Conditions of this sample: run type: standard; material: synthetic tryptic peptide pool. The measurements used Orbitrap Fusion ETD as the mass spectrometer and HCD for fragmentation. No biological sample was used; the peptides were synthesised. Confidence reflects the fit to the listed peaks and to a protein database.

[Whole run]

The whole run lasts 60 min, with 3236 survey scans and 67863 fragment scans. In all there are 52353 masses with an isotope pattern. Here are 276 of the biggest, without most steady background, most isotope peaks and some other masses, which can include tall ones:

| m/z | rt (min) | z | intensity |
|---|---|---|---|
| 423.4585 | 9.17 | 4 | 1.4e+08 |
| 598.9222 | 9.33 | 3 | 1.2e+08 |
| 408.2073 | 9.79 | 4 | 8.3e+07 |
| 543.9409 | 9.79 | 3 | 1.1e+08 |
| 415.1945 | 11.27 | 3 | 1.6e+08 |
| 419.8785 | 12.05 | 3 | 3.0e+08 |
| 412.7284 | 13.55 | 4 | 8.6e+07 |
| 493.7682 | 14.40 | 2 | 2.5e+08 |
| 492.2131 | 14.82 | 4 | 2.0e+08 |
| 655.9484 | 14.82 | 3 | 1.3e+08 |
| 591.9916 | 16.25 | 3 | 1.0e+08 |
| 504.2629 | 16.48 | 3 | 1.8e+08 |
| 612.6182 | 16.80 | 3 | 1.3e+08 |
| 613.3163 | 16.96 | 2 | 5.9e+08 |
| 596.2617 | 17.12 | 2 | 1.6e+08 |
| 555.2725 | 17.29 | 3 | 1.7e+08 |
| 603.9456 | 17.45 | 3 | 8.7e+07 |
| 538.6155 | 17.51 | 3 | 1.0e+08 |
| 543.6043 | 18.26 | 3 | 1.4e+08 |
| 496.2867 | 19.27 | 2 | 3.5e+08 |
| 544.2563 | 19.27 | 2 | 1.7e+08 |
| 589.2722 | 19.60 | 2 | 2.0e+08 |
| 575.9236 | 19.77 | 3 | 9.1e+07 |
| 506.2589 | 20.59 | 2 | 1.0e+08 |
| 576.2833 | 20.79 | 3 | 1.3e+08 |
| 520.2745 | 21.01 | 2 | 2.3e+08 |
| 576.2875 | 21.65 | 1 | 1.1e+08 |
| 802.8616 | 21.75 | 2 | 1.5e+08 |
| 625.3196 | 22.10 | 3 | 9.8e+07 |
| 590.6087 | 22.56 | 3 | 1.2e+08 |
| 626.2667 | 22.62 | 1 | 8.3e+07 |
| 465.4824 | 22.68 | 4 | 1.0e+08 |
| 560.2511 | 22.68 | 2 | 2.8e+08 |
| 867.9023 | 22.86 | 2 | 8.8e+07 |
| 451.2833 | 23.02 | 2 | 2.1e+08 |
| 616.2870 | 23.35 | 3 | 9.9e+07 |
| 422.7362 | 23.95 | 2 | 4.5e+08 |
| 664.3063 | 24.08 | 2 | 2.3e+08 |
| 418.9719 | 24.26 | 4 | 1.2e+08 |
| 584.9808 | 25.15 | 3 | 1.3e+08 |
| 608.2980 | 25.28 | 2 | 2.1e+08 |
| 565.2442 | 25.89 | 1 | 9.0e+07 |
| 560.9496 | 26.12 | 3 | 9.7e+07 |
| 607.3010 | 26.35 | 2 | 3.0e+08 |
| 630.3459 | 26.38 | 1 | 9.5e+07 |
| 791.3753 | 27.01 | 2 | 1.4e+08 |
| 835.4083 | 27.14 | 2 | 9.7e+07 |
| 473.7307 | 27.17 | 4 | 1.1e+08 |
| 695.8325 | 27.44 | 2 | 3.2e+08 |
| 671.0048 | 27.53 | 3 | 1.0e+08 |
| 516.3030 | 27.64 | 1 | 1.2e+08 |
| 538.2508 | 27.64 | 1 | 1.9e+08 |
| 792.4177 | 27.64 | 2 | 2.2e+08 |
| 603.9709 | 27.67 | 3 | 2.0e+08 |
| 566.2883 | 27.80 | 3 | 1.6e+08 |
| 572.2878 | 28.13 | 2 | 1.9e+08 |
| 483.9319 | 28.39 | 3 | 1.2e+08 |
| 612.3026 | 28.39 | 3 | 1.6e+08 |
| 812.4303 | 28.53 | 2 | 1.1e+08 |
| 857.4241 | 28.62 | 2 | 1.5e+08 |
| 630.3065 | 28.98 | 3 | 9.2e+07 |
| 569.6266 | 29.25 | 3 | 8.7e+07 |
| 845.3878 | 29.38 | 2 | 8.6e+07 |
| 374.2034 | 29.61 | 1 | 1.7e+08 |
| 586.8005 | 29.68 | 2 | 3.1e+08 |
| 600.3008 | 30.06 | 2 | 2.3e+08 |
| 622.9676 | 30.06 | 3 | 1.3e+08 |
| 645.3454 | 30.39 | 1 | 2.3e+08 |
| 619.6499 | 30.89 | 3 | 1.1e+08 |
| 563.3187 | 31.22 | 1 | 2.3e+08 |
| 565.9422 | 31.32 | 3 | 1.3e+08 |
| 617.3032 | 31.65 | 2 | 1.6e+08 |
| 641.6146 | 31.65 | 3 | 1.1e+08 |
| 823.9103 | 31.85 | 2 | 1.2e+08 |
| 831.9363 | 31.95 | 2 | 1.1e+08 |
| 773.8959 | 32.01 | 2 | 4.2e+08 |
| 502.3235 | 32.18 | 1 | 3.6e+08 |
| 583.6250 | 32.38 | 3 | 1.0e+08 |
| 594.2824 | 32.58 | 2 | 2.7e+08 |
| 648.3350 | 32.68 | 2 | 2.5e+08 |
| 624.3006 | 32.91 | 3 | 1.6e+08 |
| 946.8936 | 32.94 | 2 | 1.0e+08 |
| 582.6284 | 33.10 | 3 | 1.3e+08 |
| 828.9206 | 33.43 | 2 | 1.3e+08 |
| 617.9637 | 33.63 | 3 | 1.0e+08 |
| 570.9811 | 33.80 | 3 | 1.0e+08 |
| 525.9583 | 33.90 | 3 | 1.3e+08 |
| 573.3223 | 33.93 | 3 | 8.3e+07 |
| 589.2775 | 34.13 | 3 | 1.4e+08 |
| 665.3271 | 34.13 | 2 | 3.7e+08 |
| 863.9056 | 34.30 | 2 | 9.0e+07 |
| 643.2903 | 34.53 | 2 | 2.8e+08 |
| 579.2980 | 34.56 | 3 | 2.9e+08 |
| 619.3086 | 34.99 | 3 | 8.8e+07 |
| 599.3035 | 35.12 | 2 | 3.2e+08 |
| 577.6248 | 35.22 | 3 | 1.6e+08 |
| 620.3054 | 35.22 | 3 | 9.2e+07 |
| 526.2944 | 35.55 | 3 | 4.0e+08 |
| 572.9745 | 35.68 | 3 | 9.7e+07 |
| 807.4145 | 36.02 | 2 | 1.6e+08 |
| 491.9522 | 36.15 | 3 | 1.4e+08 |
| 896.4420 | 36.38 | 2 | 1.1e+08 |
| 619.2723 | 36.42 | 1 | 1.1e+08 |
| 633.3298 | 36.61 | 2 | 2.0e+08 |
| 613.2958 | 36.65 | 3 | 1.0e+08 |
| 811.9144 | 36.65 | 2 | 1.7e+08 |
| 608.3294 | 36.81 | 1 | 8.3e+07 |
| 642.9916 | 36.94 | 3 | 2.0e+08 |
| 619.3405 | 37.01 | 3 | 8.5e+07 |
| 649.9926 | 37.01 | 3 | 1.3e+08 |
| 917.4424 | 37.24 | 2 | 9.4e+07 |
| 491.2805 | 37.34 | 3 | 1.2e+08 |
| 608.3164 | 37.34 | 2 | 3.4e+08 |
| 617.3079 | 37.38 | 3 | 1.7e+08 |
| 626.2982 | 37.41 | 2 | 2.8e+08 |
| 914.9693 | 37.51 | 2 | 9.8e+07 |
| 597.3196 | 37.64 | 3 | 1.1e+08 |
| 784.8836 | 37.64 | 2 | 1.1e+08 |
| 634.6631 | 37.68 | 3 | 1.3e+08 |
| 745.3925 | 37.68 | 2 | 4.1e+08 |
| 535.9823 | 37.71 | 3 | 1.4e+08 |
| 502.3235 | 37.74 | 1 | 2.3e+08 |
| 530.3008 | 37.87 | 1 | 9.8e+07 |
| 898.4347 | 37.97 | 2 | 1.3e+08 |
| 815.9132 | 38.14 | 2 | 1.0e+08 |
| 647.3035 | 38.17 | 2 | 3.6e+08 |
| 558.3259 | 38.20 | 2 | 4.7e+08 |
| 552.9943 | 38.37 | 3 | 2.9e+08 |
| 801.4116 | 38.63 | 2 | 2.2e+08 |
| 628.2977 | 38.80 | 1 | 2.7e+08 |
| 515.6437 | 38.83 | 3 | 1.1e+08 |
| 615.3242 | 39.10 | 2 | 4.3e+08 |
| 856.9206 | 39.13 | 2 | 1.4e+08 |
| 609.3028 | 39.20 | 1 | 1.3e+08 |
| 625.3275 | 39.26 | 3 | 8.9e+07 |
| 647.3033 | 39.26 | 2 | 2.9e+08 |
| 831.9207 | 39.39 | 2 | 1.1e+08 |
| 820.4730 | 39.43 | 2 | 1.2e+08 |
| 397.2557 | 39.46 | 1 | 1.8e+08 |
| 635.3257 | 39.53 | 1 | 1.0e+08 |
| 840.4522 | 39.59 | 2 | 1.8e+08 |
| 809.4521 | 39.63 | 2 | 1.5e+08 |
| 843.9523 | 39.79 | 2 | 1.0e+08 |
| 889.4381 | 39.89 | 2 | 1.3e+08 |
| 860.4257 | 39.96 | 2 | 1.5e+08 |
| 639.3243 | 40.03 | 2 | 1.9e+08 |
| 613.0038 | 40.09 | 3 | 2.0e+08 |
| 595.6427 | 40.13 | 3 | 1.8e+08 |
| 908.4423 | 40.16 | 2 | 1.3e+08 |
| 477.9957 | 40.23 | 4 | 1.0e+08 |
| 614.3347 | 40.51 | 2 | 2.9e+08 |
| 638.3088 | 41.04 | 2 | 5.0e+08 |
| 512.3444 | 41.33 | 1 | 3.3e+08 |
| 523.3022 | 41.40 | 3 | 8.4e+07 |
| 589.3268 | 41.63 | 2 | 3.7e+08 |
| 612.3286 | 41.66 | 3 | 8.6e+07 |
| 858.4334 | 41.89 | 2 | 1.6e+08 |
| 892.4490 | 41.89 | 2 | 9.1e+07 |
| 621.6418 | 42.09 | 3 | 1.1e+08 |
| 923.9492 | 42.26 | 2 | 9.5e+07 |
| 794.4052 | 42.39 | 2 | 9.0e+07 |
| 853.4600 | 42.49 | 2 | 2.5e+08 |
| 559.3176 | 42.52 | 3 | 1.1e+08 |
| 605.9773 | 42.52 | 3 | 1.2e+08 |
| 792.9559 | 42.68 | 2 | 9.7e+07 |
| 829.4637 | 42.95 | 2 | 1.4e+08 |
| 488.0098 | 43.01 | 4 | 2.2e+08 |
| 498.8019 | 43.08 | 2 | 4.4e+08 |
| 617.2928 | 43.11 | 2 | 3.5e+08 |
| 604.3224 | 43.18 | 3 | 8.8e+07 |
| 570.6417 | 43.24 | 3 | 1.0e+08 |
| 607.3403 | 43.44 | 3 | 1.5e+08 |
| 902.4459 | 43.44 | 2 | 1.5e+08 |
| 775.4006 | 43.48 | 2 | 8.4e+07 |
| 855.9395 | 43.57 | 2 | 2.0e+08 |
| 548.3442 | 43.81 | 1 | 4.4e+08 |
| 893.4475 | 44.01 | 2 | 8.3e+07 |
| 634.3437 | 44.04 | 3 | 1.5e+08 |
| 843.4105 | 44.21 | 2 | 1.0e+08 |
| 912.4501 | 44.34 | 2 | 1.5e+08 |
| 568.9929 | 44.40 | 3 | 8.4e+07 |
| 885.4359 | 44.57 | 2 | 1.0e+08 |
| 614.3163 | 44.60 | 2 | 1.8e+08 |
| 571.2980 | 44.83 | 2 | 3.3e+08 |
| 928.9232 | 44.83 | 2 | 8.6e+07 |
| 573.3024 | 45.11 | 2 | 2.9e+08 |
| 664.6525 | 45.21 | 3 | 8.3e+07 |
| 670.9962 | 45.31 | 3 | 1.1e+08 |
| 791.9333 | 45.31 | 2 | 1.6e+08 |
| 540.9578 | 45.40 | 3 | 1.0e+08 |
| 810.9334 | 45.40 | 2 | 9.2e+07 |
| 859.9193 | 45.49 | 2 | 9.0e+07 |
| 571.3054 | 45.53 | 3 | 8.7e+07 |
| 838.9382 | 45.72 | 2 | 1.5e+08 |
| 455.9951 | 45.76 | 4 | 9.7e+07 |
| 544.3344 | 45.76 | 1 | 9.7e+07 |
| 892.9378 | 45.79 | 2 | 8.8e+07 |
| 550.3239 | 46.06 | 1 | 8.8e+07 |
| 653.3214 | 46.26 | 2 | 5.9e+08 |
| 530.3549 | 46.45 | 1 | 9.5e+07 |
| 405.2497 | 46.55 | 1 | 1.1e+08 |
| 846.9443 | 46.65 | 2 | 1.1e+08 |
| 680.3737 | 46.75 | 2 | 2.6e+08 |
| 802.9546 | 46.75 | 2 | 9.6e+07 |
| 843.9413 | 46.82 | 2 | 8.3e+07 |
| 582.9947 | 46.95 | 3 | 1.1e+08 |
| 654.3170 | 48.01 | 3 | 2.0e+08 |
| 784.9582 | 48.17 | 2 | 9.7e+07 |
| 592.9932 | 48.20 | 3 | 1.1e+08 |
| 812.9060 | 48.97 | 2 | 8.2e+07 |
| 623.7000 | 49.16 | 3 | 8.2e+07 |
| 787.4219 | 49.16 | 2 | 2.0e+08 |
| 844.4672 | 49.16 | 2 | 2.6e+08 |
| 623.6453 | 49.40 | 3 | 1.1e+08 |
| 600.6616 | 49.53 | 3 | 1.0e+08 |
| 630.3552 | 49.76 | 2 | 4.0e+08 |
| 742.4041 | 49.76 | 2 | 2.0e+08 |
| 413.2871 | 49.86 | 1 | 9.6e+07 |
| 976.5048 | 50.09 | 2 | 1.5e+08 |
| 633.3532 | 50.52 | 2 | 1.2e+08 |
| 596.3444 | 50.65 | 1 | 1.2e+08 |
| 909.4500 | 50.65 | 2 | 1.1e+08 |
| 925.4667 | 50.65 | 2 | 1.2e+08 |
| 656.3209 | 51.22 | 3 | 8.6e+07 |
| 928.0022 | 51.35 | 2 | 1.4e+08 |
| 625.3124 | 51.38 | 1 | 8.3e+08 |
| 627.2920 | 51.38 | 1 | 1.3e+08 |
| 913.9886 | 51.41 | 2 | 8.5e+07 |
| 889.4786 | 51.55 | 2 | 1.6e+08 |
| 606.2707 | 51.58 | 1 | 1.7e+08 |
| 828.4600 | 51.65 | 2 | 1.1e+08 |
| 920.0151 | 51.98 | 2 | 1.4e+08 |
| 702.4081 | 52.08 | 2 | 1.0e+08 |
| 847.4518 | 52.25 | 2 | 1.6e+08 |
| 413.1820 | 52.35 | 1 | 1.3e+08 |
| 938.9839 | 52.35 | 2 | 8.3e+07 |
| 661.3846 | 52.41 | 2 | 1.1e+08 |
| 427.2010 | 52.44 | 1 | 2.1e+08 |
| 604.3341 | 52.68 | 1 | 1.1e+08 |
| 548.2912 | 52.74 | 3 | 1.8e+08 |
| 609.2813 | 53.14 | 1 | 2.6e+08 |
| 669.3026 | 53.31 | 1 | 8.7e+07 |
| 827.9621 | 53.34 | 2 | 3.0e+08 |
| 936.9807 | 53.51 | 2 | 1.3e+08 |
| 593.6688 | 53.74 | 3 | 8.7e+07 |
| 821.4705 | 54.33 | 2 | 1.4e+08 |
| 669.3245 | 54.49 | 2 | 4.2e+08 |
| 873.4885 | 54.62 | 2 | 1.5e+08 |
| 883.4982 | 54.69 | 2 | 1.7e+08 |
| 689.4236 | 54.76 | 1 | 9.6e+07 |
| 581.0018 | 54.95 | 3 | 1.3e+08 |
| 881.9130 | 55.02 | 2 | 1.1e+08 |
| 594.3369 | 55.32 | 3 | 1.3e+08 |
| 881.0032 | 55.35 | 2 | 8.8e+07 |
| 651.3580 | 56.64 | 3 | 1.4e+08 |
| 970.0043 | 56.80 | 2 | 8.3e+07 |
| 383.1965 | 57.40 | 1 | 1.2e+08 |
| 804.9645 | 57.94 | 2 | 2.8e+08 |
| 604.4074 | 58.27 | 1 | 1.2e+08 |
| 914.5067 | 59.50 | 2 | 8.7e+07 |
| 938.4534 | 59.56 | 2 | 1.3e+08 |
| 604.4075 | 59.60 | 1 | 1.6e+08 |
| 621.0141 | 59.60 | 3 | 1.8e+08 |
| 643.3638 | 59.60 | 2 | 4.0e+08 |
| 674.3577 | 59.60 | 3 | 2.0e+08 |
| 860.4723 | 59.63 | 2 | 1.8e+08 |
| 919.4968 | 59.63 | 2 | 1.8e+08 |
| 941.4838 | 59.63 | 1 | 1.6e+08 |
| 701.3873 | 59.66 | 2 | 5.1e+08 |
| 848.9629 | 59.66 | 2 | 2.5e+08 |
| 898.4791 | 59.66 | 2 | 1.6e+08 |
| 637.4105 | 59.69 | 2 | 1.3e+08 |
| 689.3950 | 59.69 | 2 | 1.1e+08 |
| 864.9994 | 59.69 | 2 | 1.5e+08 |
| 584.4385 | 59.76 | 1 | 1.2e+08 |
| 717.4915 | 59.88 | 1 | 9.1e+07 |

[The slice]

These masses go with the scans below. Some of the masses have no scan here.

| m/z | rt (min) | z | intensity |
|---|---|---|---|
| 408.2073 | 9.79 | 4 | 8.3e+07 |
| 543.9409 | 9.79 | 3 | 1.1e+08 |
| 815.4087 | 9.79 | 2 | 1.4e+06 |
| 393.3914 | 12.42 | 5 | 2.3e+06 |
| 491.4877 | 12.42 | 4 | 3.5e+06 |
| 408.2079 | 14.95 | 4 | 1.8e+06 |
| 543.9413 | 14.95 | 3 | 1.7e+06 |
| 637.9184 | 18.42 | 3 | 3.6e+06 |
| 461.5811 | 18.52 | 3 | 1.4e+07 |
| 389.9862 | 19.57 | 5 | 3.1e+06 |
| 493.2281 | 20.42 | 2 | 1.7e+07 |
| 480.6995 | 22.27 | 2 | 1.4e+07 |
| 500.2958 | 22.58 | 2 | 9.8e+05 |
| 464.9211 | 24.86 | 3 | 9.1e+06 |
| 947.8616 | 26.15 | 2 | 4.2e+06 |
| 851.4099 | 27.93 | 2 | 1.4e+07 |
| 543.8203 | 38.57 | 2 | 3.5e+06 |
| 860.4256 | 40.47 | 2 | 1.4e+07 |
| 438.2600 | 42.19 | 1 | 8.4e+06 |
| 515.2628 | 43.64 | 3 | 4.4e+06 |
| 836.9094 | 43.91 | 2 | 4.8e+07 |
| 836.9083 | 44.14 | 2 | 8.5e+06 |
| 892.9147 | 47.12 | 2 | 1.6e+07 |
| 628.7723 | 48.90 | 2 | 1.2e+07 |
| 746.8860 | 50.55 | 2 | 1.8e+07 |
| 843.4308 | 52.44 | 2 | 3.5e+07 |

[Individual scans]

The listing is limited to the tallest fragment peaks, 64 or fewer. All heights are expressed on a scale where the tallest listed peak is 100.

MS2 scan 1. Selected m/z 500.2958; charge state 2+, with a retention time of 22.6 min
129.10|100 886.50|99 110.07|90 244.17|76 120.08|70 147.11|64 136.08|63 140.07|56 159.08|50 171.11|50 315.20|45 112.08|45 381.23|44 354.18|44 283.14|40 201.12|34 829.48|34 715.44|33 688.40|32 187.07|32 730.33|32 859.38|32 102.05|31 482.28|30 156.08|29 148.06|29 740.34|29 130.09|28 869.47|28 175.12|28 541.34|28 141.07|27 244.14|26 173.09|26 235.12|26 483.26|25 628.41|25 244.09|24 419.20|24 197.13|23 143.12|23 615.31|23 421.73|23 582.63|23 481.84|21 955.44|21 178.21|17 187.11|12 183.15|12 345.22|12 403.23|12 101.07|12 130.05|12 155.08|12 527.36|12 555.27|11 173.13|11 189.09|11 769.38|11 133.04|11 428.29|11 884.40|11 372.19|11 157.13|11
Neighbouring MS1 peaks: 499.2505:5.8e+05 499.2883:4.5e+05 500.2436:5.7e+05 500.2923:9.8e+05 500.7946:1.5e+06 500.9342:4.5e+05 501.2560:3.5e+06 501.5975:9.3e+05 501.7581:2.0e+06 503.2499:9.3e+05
Peaks accounted for:
y1 147.11
y2 244.17
y3 315.20
y4 428.29
y5 527.36
y6 628.41
y7 715.44
y8 829.48
y9 886.50
b2 171.11
b4 372.19
y1-H2O 129.10
y1-NH3 130.09
y9-NH3 869.47
b4-H2O 354.18
b6-NH3 555.27
a2 143.12
Call: LGNSTVIAPK 0.99

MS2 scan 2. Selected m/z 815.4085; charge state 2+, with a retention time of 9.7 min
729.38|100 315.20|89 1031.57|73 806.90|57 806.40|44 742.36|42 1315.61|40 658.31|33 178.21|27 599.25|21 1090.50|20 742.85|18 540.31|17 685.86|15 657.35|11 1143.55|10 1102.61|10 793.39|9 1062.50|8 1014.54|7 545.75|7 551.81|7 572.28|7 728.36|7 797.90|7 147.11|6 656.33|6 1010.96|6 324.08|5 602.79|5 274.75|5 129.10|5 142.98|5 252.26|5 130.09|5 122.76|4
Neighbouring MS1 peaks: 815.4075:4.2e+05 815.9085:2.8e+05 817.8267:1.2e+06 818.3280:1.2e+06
Peaks accounted for:
y1 147.11
y3 315.20
y5 540.31
y9 1031.57
y10 1102.61
y10^2 551.81
y12^2 657.35
y13^2 685.86
y14^2 729.38
b7 599.25
b11 1090.50
b11^2 545.75
b13 1315.61
b13^2 658.31
b15^2 742.36
y1-H2O 129.10
y1-NH3 130.09
y9-NH3 1014.54
a11 1062.50
precursor-H2O^2 806.40
precursor-NH3^2 806.90
b15^2 iso1 742.85
Call: GDSGPNAPHRTPQPAK 0.99

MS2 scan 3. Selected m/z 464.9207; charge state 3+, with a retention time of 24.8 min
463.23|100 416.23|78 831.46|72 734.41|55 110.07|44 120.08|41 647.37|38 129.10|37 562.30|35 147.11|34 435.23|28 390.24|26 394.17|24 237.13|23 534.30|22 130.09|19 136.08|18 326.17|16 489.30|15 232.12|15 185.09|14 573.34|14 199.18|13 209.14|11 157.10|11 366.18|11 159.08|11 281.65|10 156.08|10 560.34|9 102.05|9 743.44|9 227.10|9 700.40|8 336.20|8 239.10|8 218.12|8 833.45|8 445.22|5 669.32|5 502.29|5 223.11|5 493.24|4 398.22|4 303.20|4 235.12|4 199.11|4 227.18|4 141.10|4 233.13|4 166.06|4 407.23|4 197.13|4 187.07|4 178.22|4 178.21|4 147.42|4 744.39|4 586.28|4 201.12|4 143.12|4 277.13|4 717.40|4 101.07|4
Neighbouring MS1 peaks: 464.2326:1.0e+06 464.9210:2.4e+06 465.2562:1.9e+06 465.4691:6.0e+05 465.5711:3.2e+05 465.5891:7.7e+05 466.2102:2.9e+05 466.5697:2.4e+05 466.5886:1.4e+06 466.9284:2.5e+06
Peaks accounted for:
y1 147.11
y3 303.20
y4 390.24
y5 489.30
y6 560.34
y7 647.37
y8 734.41
y9 831.46
y9^2 416.23
b3 366.18
b4^2 233.13
b5 562.30
b5^2 281.65
y1-H2O 129.10
y1-NH3 130.09
y9-H2O^2 407.23
a1 102.05
a2 201.12
a5 534.30
GV internal 157.10
SA internal 159.08
PS internal 185.09
VP internal 197.13
VH-CO internal 209.14
VH internal 237.13
VHV internal 336.20
H immonium 110.07
Call: EVHVPPSSAVSGVK 0.99

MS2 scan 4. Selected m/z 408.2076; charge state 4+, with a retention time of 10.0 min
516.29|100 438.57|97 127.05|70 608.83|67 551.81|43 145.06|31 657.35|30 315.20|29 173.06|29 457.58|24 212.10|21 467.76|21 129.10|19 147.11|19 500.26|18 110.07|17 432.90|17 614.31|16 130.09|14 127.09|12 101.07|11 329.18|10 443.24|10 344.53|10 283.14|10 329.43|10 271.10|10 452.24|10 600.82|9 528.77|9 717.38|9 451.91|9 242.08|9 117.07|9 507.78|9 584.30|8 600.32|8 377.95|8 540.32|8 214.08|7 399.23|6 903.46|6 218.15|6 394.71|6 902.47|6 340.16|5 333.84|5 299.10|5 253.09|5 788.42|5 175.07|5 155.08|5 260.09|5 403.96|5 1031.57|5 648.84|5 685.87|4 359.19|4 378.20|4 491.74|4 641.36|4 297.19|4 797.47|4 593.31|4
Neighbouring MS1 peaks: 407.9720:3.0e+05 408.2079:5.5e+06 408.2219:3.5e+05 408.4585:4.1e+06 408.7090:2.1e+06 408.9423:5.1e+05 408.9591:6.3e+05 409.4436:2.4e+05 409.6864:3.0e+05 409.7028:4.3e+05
The same neutral mass as scan 2, at another charge and at about the same time. Shared peaks include that scan's y1, y3, y5, y9, y10^2, y12^2 and y13^2.
Peaks accounted for:
y1 147.11
y2 218.15
y3 315.20
y5 540.32
y6 641.36
y7 797.47
y7^2 399.23
y8^2 467.76
y9 1031.57
y9^2 516.29
y9^3 344.53
y10^2 551.81
y11^2 608.83
y12^2 657.35
y12^3 438.57
y13^2 685.87
y13^3 457.58
b2 173.06
b3 260.09
y1-H2O 129.10
y1-NH3 130.09
y3-H2O 297.19
y9-NH3^2 507.78
y11-NH3^2 600.32
y12-NH3^2 648.84
b3-H2O 242.08
b4-H2O 299.10
a2 145.06
GP-CO internal 127.09
GP internal 155.08
PN internal 212.10
PNA internal 283.14
GPNA internal 340.16
PHRTPQ internal 717.38
Q immonium 101.07
H immonium 110.07
y11-NH3^2 iso1 600.82
Call: GDSGPNAPHRTPQPAK 0.99

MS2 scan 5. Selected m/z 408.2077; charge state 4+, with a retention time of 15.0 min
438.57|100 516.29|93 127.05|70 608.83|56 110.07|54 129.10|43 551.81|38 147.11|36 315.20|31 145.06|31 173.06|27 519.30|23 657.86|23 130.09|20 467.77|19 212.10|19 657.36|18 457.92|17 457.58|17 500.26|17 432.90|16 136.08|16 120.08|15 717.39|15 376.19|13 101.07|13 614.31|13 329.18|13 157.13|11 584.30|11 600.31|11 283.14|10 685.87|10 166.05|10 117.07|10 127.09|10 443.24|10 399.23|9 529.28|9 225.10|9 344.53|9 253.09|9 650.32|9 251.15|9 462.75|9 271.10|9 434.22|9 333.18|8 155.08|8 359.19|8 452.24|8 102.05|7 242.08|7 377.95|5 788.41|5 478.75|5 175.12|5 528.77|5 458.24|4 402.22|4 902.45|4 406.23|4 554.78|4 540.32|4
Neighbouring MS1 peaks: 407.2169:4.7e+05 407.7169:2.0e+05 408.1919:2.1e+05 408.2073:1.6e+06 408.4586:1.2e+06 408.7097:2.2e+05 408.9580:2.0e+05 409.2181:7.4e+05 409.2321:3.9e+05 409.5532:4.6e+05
The same precursor as scan 4, but 5 min later. Shared peaks include scan 4's y9^2, y9^3, y10^2, y11^2, y12^2, y12^3, y13^2 and y13^3.
Peaks accounted for:
y1 147.11
y3 315.20
y5 540.32
y7^2 399.23
y8^2 467.77
y9^2 516.29
y9^3 344.53
y10^2 551.81
y11^2 608.83
y11^3 406.23
y12^2 657.36
y12^3 438.57
y13^2 685.87
y13^3 457.58
b2 173.06
y1-H2O 129.10
y1-NH3 130.09
y11-NH3^2 600.31
b3-H2O 242.08
a2 145.06
GP-CO internal 127.09
GP internal 155.08
PN internal 212.10
PNA internal 283.14
PHRTPQ internal 717.39
Q immonium 101.07
H immonium 110.07
y13^3 iso1 457.92
y13^3 iso2 458.24
y12^2 iso1 657.86
Call: GDSGPNAPHRTPQPAK 0.99

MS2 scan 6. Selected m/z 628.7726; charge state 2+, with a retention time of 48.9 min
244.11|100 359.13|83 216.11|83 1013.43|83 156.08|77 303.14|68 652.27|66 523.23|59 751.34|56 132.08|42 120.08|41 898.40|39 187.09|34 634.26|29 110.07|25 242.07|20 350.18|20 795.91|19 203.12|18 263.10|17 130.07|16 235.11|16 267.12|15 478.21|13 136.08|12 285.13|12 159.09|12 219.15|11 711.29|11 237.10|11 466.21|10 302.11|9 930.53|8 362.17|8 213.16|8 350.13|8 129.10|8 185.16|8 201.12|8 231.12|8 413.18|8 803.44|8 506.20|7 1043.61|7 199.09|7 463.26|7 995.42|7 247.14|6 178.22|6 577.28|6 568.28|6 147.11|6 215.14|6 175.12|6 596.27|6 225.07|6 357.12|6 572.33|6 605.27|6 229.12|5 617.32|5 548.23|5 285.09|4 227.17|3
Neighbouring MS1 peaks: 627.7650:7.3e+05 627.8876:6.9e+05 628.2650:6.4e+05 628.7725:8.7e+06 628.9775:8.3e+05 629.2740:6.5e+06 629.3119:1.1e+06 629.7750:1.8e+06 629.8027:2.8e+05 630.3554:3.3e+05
Peaks accounted for:
y1 156.08
y2 303.14
y3 466.21
y4 523.23
y5 652.27
y6 751.34
y7 898.40
y8 1013.43
b2 244.11
b3 359.13
b4 506.20
b5 605.27
y2-H2O 285.13
y5-H2O 634.26
y8-H2O 995.42
a2 216.11
a4 478.21
a5 577.28
VE-CO internal 201.12
FV-CO internal 219.15
VE internal 229.12
DF-CO internal 235.11
FV internal 247.14
DF internal 263.10
WD internal 302.11
EGY internal 350.13
DFV internal 362.17
H immonium 110.07
F immonium 120.08
Y immonium 136.08
W immonium 159.09
Call: GWDFVEGYFH 0.99

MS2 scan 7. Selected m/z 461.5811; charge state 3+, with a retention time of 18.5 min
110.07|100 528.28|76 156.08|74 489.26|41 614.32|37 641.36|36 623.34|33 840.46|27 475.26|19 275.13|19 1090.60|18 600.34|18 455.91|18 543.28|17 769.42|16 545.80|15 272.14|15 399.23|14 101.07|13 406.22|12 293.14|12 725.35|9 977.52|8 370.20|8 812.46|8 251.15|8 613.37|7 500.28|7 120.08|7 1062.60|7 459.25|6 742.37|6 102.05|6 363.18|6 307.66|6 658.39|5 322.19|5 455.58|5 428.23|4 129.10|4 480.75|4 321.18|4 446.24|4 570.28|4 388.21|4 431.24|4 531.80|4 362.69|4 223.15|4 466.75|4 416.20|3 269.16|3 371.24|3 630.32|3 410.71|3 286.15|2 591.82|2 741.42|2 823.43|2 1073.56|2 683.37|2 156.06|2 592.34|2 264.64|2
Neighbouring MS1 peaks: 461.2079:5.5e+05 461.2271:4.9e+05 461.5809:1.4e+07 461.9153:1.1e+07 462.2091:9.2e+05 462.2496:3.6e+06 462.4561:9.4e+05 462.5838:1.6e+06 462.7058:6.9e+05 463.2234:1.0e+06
Peaks accounted for:
y1 156.08
y2 293.14
y3 406.22
y4 543.28
y4^2 272.14
y5^2 307.66
y6 742.37
y7^2 428.23
b2 286.15
b3 399.23
b4 528.28
b4^2 264.64
b5 641.36
b5^2 321.18
b6 769.42
b7 840.46
b8 977.52
b8^2 489.26
b9 1090.60
b9^2 545.80
y2-H2O 275.13
y3-H2O 388.21
y6-NH3 725.35
y6-NH3^2 363.18
b7-NH3 823.43
b8-NH3^2 480.75
a3 371.24
a4 500.28
a5 613.37
a6 741.42
a7 812.46
a9 1062.60
precursor-H2O^3 455.58
precursor-NH3^3 455.91
HL-CO internal 223.15
HL internal 251.15
AHL internal 322.19
AHLH internal 459.25
Q immonium 101.07
E immonium 102.05
H immonium 110.07
Call: REIEIQAHLHH 0.99

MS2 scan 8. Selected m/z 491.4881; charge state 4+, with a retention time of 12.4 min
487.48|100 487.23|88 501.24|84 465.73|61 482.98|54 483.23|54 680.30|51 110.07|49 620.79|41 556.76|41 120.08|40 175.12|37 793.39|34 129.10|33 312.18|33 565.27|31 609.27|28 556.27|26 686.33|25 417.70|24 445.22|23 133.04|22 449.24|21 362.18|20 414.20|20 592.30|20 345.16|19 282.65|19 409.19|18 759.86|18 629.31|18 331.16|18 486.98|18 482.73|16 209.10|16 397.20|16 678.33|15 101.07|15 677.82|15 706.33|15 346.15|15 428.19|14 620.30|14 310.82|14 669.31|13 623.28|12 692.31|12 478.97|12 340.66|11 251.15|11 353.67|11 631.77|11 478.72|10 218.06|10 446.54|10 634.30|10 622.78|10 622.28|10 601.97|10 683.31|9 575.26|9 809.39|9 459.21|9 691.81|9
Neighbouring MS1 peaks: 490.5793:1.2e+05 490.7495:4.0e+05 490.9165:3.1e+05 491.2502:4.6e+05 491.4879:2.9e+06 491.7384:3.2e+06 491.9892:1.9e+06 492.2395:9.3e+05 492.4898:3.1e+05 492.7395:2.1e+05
Peaks accounted for:
y1 175.12
y2 312.18
y3 449.24
y4 609.27
y5 680.30
y5^2 340.66
y6 793.39
y6^2 397.20
y7^2 465.73
y7^3 310.82
y8^2 501.24
y9^2 565.27
y10^2 629.31
y11^2 686.33
y12^2 759.86
y13^2 809.39
b2 218.06
b3 346.15
b4 445.22
b6 706.33
b6^2 353.67
b7^2 417.70
y9-NH3^2 556.76
y10-NH3^2 620.79
b4-NH3 428.19
b5-NH3 575.26
b6-NH3^2 345.16
b7-NH3^2 409.19
a1 133.04
a6 678.33
precursor-H2O^4 486.98
precursor-NH3^4 487.23
AH internal 209.10
HL internal 251.15
Q immonium 101.07
H immonium 110.07
F immonium 120.08
precursor-NH3^4 iso1 487.48
Call: C(cam)GKVFNQQAHLAC(cam)HHR 0.99

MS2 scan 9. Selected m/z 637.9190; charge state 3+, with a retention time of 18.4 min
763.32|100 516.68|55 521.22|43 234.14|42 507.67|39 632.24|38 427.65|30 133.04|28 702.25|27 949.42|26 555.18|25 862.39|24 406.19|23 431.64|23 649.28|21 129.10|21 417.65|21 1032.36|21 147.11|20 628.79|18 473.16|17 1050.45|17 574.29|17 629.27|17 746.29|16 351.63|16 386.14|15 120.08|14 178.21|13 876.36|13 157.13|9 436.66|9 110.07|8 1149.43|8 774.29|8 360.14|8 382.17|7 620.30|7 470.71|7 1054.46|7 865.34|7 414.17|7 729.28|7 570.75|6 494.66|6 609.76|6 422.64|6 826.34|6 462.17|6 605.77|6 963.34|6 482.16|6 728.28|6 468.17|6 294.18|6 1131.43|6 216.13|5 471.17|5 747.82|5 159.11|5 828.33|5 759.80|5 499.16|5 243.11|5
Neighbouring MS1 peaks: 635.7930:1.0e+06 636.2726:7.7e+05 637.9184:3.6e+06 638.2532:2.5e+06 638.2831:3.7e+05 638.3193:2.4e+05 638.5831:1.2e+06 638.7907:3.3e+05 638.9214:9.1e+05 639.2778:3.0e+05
Peaks accounted for:
y1 147.11
y2 234.14
y4 406.19
y5 521.22
y6 649.28
y7 763.32
y7^2 382.17
y8 862.39
y9 949.42
y13^2 747.82
y15^2 876.36
b4 555.18
b5 702.25
b5^2 351.63
b6^2 431.64
b7 963.34
b7^2 482.16
b9 1149.43
b10^2 632.24
y1-H2O 129.10
y2-H2O 216.13
y7-NH3 746.29
b6-H2O^2 422.64
b7-H2O^2 473.16
b8-H2O 1032.36
b8-H2O^2 516.68
b9-H2O 1131.43
a1 133.04
NQ internal 243.11
H immonium 110.07
F immonium 120.08
Call: C(cam)PC(cam)HFC(cam)TSVNQDGDSK 0.99

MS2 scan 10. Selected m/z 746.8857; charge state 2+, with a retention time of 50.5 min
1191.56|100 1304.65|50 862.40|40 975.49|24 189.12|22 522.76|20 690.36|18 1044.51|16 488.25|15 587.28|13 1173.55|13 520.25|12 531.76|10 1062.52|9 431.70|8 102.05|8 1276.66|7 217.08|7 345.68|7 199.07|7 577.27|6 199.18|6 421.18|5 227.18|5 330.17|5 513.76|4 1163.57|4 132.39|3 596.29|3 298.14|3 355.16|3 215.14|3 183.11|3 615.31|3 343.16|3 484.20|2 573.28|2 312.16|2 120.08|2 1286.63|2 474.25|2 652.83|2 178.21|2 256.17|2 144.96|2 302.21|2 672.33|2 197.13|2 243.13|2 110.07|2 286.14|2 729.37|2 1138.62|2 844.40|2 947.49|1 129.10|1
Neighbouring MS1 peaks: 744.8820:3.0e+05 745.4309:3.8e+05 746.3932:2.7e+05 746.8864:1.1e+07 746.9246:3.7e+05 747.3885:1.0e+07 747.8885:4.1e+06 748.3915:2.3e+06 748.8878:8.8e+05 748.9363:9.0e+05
Peaks accounted for:
y2 189.12
y3 302.21
b4 421.18
b5 520.25
b6 577.27
b7 690.36
b7^2 345.68
b9 862.40
b9^2 431.70
b10 975.49
b10^2 488.25
b11 1062.52
b11^2 531.76
b12 1191.56
b12^2 596.29
b13 1304.65
b13^2 652.83
b8-H2O 729.37
b11-H2O 1044.51
b11-H2O^2 522.76
b12-H2O 1173.55
b12-H2O^2 587.28
b13-H2O 1286.63
a10 947.49
a12 1163.57
a13 1276.66
SE-H2O internal 199.07
II-CO internal 199.18
EI-CO internal 215.14
SE internal 217.08
II internal 227.18
EI internal 243.13
EVG internal 286.14
LSE-H2O internal 312.16
LSE internal 330.17
GLGD internal 343.16
E immonium 102.05
H immonium 110.07
Call: HGPEVGLGDLSEIIG 0.99

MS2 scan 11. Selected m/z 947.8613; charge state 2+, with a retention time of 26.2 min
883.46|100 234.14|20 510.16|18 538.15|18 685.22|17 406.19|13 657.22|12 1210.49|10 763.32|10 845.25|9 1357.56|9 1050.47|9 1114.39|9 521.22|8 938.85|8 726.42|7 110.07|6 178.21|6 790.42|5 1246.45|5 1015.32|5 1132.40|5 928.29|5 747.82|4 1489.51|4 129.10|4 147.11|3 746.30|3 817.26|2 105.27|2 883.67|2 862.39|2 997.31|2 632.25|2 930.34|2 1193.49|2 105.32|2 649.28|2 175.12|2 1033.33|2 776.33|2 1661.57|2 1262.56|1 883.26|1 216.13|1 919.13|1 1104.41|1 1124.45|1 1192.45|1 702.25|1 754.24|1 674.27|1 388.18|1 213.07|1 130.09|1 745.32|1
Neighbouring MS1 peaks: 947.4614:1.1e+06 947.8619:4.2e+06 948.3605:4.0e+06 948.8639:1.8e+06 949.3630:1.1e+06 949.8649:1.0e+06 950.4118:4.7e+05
Against scan 9, the neutral mass is about 17.03 Da lighter. Recurring here: scan 9's y1, y2, y4, y5, y6, y7, y8 and y13^2. Shifted by that mass: that scan's b4 to 538.15, b5 to 685.22, b9 to 1132.40.
Peaks accounted for:
y1 147.11
y2 234.14
y4 406.19
y5 521.22
y6 649.28
y7 763.32
y8 862.39
y10 1050.47
y11 1210.49
y12 1357.56
y13^2 747.82
b4 538.15
b5 685.22
b6 845.25
b8 1033.33
b9 1132.40
b10 1246.45
b12 1489.51
b14 1661.57
y1-H2O 129.10
y1-NH3 130.09
y2-H2O 216.13
y4-H2O 388.18
y6-NH3 632.25
y7-H2O 745.32
y7-NH3 746.30
y11-NH3 1193.49
b7-H2O 928.29
b8-H2O 1015.32
b9-H2O 1114.39
a2 213.07
a4 510.16
a5 657.22
a6 817.26
a9 1104.41
precursor-H2O^2 938.85
PC(cam)HFC(cam) internal 702.25
H immonium 110.07
Call: C(pyrocam)PC(cam)HFC(cam)TSVNQDGDSK 0.75

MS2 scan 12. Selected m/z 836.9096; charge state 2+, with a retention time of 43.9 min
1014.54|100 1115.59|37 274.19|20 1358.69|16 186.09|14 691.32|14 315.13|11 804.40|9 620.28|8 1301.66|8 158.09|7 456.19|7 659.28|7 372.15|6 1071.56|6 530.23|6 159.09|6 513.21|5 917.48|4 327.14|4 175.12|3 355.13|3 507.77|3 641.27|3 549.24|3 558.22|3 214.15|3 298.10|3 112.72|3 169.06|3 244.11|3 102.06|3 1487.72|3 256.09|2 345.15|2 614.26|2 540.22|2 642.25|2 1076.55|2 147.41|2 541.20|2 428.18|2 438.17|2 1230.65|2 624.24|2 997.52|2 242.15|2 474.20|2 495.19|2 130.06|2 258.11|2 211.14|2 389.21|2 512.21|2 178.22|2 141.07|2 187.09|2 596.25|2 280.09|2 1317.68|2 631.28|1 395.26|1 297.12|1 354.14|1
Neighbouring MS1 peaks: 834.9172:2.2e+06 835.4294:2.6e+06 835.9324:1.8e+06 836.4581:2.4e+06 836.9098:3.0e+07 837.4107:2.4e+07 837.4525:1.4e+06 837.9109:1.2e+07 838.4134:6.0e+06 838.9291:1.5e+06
Peaks accounted for:
y1 175.12
y2 274.19
y3 389.21
y5 620.28
y6 691.32
y7 804.40
y8 917.48
y9 1014.54
y9^2 507.77
y10 1115.59
y11 1301.66
y12 1358.69
y13 1487.72
b2 186.09
b3 315.13
b4 372.15
b6 659.28
y9-NH3 997.52
b2-NH3 169.06
b3-H2O 297.12
b3-NH3 298.10
b4-H2O 354.14
b5-H2O 540.22
b5-NH3 541.20
b6-H2O 641.27
b6-NH3 642.25
a2 158.09
a6 631.28
PL internal 211.14
GW internal 244.11
AEG internal 258.11
GWT-H2O internal 327.14
GWT internal 345.15
PLLA internal 395.26
EGWT internal 474.20
E immonium 102.06
W immonium 159.09
b2 iso1 187.09
Call: NAEGWTPLLAAC(cam)DVR 0.99

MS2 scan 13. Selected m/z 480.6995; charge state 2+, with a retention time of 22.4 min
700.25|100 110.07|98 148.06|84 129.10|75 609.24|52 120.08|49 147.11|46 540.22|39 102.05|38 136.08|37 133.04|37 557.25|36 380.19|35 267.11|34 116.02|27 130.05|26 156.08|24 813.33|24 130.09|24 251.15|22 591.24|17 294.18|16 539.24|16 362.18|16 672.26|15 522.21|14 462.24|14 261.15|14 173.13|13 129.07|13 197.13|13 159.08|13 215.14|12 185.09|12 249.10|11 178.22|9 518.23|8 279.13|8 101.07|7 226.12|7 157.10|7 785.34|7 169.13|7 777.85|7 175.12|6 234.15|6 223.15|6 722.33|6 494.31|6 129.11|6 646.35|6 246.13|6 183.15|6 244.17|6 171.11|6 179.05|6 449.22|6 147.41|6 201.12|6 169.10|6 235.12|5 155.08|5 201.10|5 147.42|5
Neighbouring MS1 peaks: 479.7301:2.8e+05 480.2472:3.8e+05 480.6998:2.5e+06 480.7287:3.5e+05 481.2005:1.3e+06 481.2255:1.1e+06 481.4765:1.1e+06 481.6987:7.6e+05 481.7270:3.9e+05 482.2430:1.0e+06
Peaks accounted for:
y1 148.06
y2 261.15
b2 267.11
b3 380.19
b4 540.22
b5 700.25
b6 813.33
y1-H2O 130.05
b2-H2O 249.10
b3-H2O 362.18
b4-H2O 522.21
a1 102.05
a5 672.26
a6 785.34
HI-CO internal 223.15
HI internal 251.15
H immonium 110.07
C(cam) immonium 133.04
Call: EHIC(cam)C(cam)LE 0.98

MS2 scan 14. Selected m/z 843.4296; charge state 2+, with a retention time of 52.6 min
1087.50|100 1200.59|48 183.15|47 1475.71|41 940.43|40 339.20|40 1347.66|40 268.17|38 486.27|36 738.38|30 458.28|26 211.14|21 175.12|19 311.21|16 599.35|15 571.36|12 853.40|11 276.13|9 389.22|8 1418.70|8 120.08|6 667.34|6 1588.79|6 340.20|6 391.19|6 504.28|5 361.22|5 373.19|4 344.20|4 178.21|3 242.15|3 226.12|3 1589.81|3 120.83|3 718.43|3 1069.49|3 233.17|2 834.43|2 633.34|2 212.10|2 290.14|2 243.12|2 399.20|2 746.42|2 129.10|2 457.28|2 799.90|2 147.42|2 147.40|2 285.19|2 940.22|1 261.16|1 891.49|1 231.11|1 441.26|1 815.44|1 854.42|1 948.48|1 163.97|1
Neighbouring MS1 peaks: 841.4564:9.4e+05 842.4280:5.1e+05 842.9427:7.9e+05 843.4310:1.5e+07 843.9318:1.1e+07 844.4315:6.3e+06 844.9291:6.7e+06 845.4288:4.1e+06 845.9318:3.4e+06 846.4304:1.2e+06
Peaks accounted for:
y1 175.12
y2 290.14
y3 391.19
y4 504.28
y5 667.34
y6 738.38
y7 853.40
y8 940.43
y9 1087.50
y10 1200.59
y11 1347.66
y12 1418.70
y13 1475.71
y14 1588.79
b2 211.14
b3 268.17
b4 339.20
b5 486.27
b6 599.35
b7 746.42
b9 948.48
y3-H2O 373.19
y9-H2O 1069.49
b8-H2O 815.44
a2 183.15
a4 311.21
a5 458.28
a6 571.36
a7 718.43
precursor-H2O^2 834.43
FI-CO internal 233.17
LGA internal 242.15
FI internal 261.16
GAF internal 276.13
LGAF internal 389.22
F immonium 120.08
b4 iso1 340.20
y7 iso1 854.42
y14 iso1 1589.81
Call: PLGAFIFSDAYLTDR 0.99

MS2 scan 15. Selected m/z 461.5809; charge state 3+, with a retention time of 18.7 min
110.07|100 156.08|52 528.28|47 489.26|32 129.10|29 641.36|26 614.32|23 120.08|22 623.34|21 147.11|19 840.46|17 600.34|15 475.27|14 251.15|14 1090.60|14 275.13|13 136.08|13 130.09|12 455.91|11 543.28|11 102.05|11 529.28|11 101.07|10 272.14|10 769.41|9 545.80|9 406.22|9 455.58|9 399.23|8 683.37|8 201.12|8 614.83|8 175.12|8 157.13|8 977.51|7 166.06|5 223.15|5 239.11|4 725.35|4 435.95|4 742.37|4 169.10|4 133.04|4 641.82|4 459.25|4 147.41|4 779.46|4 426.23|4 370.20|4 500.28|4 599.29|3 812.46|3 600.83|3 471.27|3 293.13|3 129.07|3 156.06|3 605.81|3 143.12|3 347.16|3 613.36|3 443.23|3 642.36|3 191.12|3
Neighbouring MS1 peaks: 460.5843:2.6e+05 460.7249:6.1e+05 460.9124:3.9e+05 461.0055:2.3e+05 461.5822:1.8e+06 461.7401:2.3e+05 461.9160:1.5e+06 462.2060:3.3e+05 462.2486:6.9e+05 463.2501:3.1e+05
Same precursor as scan 7 and at about the same time. Shared peaks include scan 7's b9, b9^2, y1, y2, y3, y4, y4^2 and y6.
Peaks accounted for:
y1 156.08
y2 293.13
y3 406.22
y4 543.28
y4^2 272.14
y5 614.32
y6 742.37
b3 399.23
b4 528.28
b5 641.36
b6 769.41
b7 840.46
b8 977.51
b8^2 489.26
b9 1090.60
b9^2 545.80
y2-H2O 275.13
y6-NH3 725.35
b3-H2O^2 191.12
b5-H2O 623.34
b10-NH3^2 605.81
a4 500.28
a5 613.36
a7 812.46
precursor-H2O^3 455.58
precursor-NH3^3 455.91
HL-CO internal 223.15
HL internal 251.15
AHLH internal 459.25
Q immonium 101.07
E immonium 102.05
H immonium 110.07
b4 iso1 529.28
b5 iso1 642.36
Call: REIEIQAHLHH 0.99

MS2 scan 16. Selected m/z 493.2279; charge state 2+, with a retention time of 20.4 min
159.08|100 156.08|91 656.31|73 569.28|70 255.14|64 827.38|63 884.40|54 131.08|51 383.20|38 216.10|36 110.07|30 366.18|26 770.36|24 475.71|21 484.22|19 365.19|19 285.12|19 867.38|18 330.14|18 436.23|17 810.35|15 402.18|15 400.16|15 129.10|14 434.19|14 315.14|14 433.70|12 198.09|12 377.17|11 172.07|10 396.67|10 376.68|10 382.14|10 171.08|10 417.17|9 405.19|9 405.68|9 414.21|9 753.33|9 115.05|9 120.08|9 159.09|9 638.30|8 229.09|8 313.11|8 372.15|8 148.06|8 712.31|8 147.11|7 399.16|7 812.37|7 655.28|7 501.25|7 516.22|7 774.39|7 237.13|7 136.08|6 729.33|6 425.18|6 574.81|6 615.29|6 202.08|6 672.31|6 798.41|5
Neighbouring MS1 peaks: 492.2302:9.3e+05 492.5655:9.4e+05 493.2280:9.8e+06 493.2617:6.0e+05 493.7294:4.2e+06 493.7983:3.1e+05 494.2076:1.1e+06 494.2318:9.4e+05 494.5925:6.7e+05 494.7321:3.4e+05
Peaks accounted for:
y1 156.08
y2 255.14
y3 383.20
y4 569.28
y5 656.31
y6 770.36
y7 827.38
y8 884.40
b2 159.08
b3 216.10
b4 330.14
b5 417.17
y2-H2O 237.13
y3-H2O 365.19
y3-NH3 366.18
y5-H2O 638.30
y6-NH3 753.33
y6-H2O^2 376.68
y6-NH3^2 377.17
y7-NH3 810.35
y7-H2O^2 405.19
y7-NH3^2 405.68
y8-NH3 867.38
y8-H2O^2 433.70
y8-NH3^2 434.19
b3-H2O 198.09
b4-NH3 313.11
b5-H2O 399.16
b8-H2O 812.37
a2 131.08
precursor-H2O^2 484.22
GG internal 115.05
GN internal 172.07
NS internal 202.08
GGN internal 229.09
WQ internal 315.14
SWQ internal 402.18
WQV internal 414.21
SWQV internal 501.25
NSWQ internal 516.22
H immonium 110.07
W immonium 159.09
Call: TGGNSWQVH 0.99

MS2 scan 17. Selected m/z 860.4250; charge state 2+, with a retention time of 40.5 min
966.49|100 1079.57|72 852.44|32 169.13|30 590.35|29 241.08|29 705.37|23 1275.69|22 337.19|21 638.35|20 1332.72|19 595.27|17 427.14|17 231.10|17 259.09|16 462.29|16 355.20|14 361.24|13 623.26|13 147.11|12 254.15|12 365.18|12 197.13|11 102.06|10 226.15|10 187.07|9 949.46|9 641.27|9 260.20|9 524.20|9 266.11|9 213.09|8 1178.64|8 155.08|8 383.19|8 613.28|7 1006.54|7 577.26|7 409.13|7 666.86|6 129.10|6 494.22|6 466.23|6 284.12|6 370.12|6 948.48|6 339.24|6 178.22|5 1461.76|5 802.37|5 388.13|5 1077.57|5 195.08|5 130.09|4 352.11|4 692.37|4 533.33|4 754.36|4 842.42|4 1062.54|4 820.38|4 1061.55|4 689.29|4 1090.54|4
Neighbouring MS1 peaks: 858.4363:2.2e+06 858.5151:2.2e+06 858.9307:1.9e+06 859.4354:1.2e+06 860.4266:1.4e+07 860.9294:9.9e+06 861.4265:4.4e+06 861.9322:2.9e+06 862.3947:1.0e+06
Peaks accounted for:
y1 147.11
y2 260.20
y3 361.24
y4 462.29
y5 533.33
y6 590.35
y7 705.37
y8 852.44
y9 966.49
y10 1079.57
y11 1178.64
y12 1275.69
y12^2 638.35
y13 1332.72
y13^2 666.86
y14 1461.76
b2 259.09
b3 388.13
b6 641.27
b7 754.36
y1-H2O 129.10
y1-NH3 130.09
y9-H2O 948.48
y9-NH3 949.46
y10-NH3 1062.54
b2-H2O 241.08
b3-H2O 370.12
b4-H2O 427.14
b5-H2O 524.20
b6-H2O 623.26
a1 102.06
a2 231.10
a6 613.28
GP internal 155.08
PV-CO internal 169.13
EG internal 187.07
PV internal 197.13
GPV internal 254.15
EGP-H2O internal 266.11
EGP internal 284.12
EGPV internal 383.19
Call: EEEGPVINFDGATTLK 0.99

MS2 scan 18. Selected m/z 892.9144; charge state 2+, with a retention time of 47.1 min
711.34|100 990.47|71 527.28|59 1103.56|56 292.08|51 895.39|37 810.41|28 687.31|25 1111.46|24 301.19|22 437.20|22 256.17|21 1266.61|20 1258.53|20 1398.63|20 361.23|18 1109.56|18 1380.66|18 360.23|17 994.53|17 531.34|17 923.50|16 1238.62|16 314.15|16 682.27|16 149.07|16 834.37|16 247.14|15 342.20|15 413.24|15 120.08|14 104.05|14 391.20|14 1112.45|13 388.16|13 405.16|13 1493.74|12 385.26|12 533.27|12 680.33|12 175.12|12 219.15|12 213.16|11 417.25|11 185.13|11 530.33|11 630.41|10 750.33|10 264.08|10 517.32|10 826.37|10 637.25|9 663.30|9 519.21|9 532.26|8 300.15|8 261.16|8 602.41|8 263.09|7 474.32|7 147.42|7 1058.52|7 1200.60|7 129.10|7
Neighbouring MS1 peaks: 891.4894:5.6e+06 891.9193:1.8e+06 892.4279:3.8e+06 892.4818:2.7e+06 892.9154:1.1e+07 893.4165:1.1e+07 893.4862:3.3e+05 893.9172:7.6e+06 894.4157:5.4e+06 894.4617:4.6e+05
Peaks accounted for:
y3 301.19
y5 527.28
y6 687.31
y9 990.47
y10 1103.56
y11 1266.61
y12 1380.66
y13 1493.74
b2 292.08
b3 405.16
b4 519.21
b5 682.27
y1-H2O 129.10
y8-H2O^2 437.20
a2 264.08
C(cam)LN internal 388.16
LNY internal 391.20
LVGF internal 417.25
M immonium 104.05
F immonium 120.08
Call: MC(cam)LNYLVGFC(cam)PEGPK 0.99

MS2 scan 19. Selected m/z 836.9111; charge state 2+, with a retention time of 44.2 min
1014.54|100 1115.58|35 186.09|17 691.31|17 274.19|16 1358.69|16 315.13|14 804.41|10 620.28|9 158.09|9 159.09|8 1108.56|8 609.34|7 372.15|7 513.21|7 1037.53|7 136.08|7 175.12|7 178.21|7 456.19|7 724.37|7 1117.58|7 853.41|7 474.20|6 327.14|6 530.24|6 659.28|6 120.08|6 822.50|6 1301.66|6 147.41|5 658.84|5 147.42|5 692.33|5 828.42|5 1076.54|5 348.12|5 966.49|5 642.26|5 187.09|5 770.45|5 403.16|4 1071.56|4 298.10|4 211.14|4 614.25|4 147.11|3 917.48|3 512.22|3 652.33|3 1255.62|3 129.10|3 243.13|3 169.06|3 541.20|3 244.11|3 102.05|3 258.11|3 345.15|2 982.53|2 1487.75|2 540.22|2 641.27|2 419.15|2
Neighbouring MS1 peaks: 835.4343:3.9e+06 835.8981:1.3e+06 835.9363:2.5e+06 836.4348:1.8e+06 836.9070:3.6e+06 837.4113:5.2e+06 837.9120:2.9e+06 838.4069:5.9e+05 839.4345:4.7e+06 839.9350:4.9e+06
Same precursor as scan 12 and at about the same time. Recurring here: that scan's y6, y7, y8, y9, y10, y11, y12 and y13.
Peaks accounted for:
y1 175.12
y2 274.19
y5 620.28
y6 691.31
y7 804.41
y8 917.48
y9 1014.54
y10 1115.58
y11 1301.66
y12 1358.69
y13 1487.75
b2 186.09
b3 315.13
b4 372.15
b6 659.28
b2-NH3 169.06
b3-NH3 298.10
b5-H2O 540.22
b5-NH3 541.20
b6-H2O 641.27
b6-NH3 642.26
a2 158.09
PL internal 211.14
GW internal 244.11
AEG internal 258.11
GWT-H2O internal 327.14
GWT internal 345.15
EGWT internal 474.20
E immonium 102.05
W immonium 159.09
b2 iso1 187.09
Call: NAEGWTPLLAAC(cam)DVR 0.99

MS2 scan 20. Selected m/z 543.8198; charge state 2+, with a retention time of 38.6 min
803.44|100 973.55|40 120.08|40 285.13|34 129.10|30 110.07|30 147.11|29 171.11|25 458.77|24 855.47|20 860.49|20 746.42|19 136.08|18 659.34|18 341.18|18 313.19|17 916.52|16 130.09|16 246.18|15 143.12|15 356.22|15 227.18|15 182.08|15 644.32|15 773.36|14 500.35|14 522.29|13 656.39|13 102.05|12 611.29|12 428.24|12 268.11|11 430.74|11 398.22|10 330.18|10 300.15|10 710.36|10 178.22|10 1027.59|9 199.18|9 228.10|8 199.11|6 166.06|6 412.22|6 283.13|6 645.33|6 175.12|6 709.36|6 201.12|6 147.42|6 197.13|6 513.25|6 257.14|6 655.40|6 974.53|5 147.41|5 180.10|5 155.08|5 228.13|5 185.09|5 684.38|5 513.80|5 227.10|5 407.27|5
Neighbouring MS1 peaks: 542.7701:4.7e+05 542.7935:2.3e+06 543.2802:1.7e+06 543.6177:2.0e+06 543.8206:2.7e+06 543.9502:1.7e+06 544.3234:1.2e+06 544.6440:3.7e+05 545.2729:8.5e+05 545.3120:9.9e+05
Peaks accounted for:
y1 147.11
y2 246.18
y7 746.42
y8 803.44
y9 916.52
y9^2 458.77
y10 973.55
b2 171.11
y1-H2O 129.10
y1-NH3 130.09
b8-H2O 710.36
a2 143.12
GLG internal 228.13
Call: LGLGGC(cam)GLIVK 0.99

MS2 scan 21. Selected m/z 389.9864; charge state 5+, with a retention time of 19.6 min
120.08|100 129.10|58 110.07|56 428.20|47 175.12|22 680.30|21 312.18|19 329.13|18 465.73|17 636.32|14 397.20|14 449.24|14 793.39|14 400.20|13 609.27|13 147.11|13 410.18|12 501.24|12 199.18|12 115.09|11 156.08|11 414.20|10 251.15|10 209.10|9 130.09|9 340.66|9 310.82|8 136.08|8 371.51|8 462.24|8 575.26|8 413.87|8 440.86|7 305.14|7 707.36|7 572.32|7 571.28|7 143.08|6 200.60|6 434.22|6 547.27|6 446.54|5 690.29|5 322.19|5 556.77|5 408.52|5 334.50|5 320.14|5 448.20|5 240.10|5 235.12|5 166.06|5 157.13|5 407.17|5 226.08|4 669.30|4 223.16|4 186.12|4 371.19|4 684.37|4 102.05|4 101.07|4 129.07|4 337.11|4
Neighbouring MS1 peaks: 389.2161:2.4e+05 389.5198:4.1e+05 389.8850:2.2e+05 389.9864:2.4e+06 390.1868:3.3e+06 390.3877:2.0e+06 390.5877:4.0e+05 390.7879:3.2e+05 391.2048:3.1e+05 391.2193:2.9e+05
Compared with scan 8, the neutral mass is about 17.03 Da lighter. Shared peaks include that scan's y4, y5, y5^2, y6, y6^2, y7^2, y7^3 and y8^2. Shifted by that mass: scan 8's b3 to 329.13, b4 to 428.20.
Peaks accounted for:
y1 175.12
y2 312.18
y3 449.24
y4 609.27
y4^2 305.14
y5 680.30
y5^2 340.66
y6 793.39
y6^2 397.20
y7^2 465.73
y7^3 310.82
y8^2 501.24
y8^3 334.50
b3 329.13
b4 428.20
b5 575.26
b4-H2O 410.18
a4 400.20
a5 547.27
GK internal 186.12
AH internal 209.10
HL-CO internal 223.16
HL internal 251.15
AHL internal 322.19
Q immonium 101.07
H immonium 110.07
F immonium 120.08
Call: C(pyrocam)GKVFNQQAHLAC(cam)HHR 0.70

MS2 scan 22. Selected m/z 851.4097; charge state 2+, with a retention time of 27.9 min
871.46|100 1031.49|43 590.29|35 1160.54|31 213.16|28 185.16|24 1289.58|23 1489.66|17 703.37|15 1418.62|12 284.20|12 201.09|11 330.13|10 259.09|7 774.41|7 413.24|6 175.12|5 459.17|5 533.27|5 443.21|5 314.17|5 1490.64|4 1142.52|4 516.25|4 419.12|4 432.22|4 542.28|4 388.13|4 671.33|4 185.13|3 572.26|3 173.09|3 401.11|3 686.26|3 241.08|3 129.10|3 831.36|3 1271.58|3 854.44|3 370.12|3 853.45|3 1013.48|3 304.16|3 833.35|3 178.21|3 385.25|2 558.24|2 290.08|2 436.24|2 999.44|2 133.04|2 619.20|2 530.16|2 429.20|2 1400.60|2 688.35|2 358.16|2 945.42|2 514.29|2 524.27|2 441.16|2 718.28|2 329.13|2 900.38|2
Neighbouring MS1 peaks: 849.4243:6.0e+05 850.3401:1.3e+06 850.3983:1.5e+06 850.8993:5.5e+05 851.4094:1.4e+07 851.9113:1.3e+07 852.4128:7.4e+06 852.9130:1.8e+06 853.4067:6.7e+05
Peaks accounted for:
y1 175.12
y2 304.16
y3 432.22
y4 533.27
y5 590.29
y6 703.37
y7 774.41
y8 871.46
y8^2 436.24
y9 1031.49
y9^2 516.25
y10 1160.54
y11 1289.58
y12 1418.62
y13 1489.66
b2 213.16
b3 284.20
b4 413.24
b5 542.28
b6 671.33
b7 831.36
b9 999.44
y8-H2O 853.45
y8-NH3 854.44
y9-H2O 1013.48
y10-H2O 1142.52
y11-H2O 1271.58
y12-H2O 1400.60
b5-H2O 524.27
a2 185.16
a4 385.25
a5 514.29
AE-CO internal 173.09
LA internal 185.13
AE internal 201.09
EE-H2O internal 241.08
EE internal 259.09
EC(cam) internal 290.08
LAE internal 314.17
C(cam)PA internal 329.13
AEE internal 330.13
EEE-H2O internal 370.12
EEE internal 388.13
EEC(cam)-H2O internal 401.11
EEC(cam) internal 419.12
LAEE internal 443.21
AEEE internal 459.17
C(cam) immonium 133.04
y13 iso1 1490.64
Call: VLAEEEC(cam)PALGTQER 0.99

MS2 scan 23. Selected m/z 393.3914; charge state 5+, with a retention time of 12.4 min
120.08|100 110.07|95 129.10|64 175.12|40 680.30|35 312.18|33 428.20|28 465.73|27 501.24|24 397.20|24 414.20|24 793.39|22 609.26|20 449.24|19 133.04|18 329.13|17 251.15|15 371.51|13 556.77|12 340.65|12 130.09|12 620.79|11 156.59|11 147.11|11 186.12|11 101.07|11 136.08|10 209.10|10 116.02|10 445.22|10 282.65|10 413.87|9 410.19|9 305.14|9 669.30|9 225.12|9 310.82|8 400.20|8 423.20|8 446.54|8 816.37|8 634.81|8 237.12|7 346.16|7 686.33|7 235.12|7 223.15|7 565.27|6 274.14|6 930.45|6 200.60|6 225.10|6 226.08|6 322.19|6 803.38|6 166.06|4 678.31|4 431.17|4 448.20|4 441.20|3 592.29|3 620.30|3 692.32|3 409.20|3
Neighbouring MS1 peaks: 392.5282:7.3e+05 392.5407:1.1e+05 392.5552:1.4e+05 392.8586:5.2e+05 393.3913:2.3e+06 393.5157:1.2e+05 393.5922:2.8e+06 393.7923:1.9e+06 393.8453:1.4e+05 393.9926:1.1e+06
The same neutral mass as scan 8, at another charge and at about the same time. Shared peaks include scan 8's y5^2, y6, y6^2, y7^2, y7^3, y8^2, y9^2 and y11^2.
Peaks accounted for:
y1 175.12
y2 312.18
y2^2 156.59
y3 449.24
y3^2 225.12
y4 609.26
y4^2 305.14
y5 680.30
y5^2 340.65
y6 793.39
y6^2 397.20
y7 930.45
y7^2 465.73
y7^3 310.82
y8^2 501.24
y9^2 565.27
y11^2 686.33
b3 346.16
b4 445.22
b5 592.29
y9-NH3^2 556.77
y10-NH3^2 620.79
b3-NH3 329.13
b4-NH3 428.20
a1 133.04
GK internal 186.12
AH internal 209.10
HL-CO internal 223.15
HL internal 251.15
AHL internal 322.19
Q immonium 101.07
H immonium 110.07
F immonium 120.08
Call: C(cam)GKVFNQQAHLAC(cam)HHR 0.99

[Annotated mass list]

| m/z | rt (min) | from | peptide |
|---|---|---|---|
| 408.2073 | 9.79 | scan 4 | GDSGPNAPHRTPQPAK |
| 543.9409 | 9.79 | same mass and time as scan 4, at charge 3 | GDSGPNAPHRTPQPAK |
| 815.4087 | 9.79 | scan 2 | GDSGPNAPHRTPQPAK |
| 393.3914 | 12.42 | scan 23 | C(cam)GKVFNQQAHLAC(cam)HHR |
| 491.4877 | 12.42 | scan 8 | C(cam)GKVFNQQAHLAC(cam)HHR |
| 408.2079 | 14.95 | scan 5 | GDSGPNAPHRTPQPAK |
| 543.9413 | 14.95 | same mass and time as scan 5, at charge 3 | GDSGPNAPHRTPQPAK |
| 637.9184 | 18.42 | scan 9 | C(cam)PC(cam)HFC(cam)TSVNQDGDSK |
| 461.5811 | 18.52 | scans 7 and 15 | REIEIQAHLHH |
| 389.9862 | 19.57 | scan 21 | C(pyrocam)GKVFNQQAHLAC(cam)HHR (uncertain) |
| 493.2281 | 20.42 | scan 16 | TGGNSWQVH |
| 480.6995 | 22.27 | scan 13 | EHIC(cam)C(cam)LE |
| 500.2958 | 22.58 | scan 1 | LGNSTVIAPK |
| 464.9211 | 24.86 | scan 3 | EVHVPPSSAVSGVK |
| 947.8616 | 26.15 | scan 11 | C(pyrocam)PC(cam)HFC(cam)TSVNQDGDSK (uncertain) |
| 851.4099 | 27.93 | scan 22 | VLAEEEC(cam)PALGTQER |
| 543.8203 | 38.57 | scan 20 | LGLGGC(cam)GLIVK |
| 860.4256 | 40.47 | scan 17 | EEEGPVINFDGATTLK |
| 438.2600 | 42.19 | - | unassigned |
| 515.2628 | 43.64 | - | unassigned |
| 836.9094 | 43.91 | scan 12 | NAEGWTPLLAAC(cam)DVR |
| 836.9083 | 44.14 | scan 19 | NAEGWTPLLAAC(cam)DVR |
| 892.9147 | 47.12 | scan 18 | MC(cam)LNYLVGFC(cam)PEGPK |
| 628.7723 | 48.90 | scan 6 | GWDFVEGYFH |
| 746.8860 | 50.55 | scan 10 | HGPEVGLGDLSEIIG |
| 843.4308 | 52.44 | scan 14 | PLGAFIFSDAYLTDR |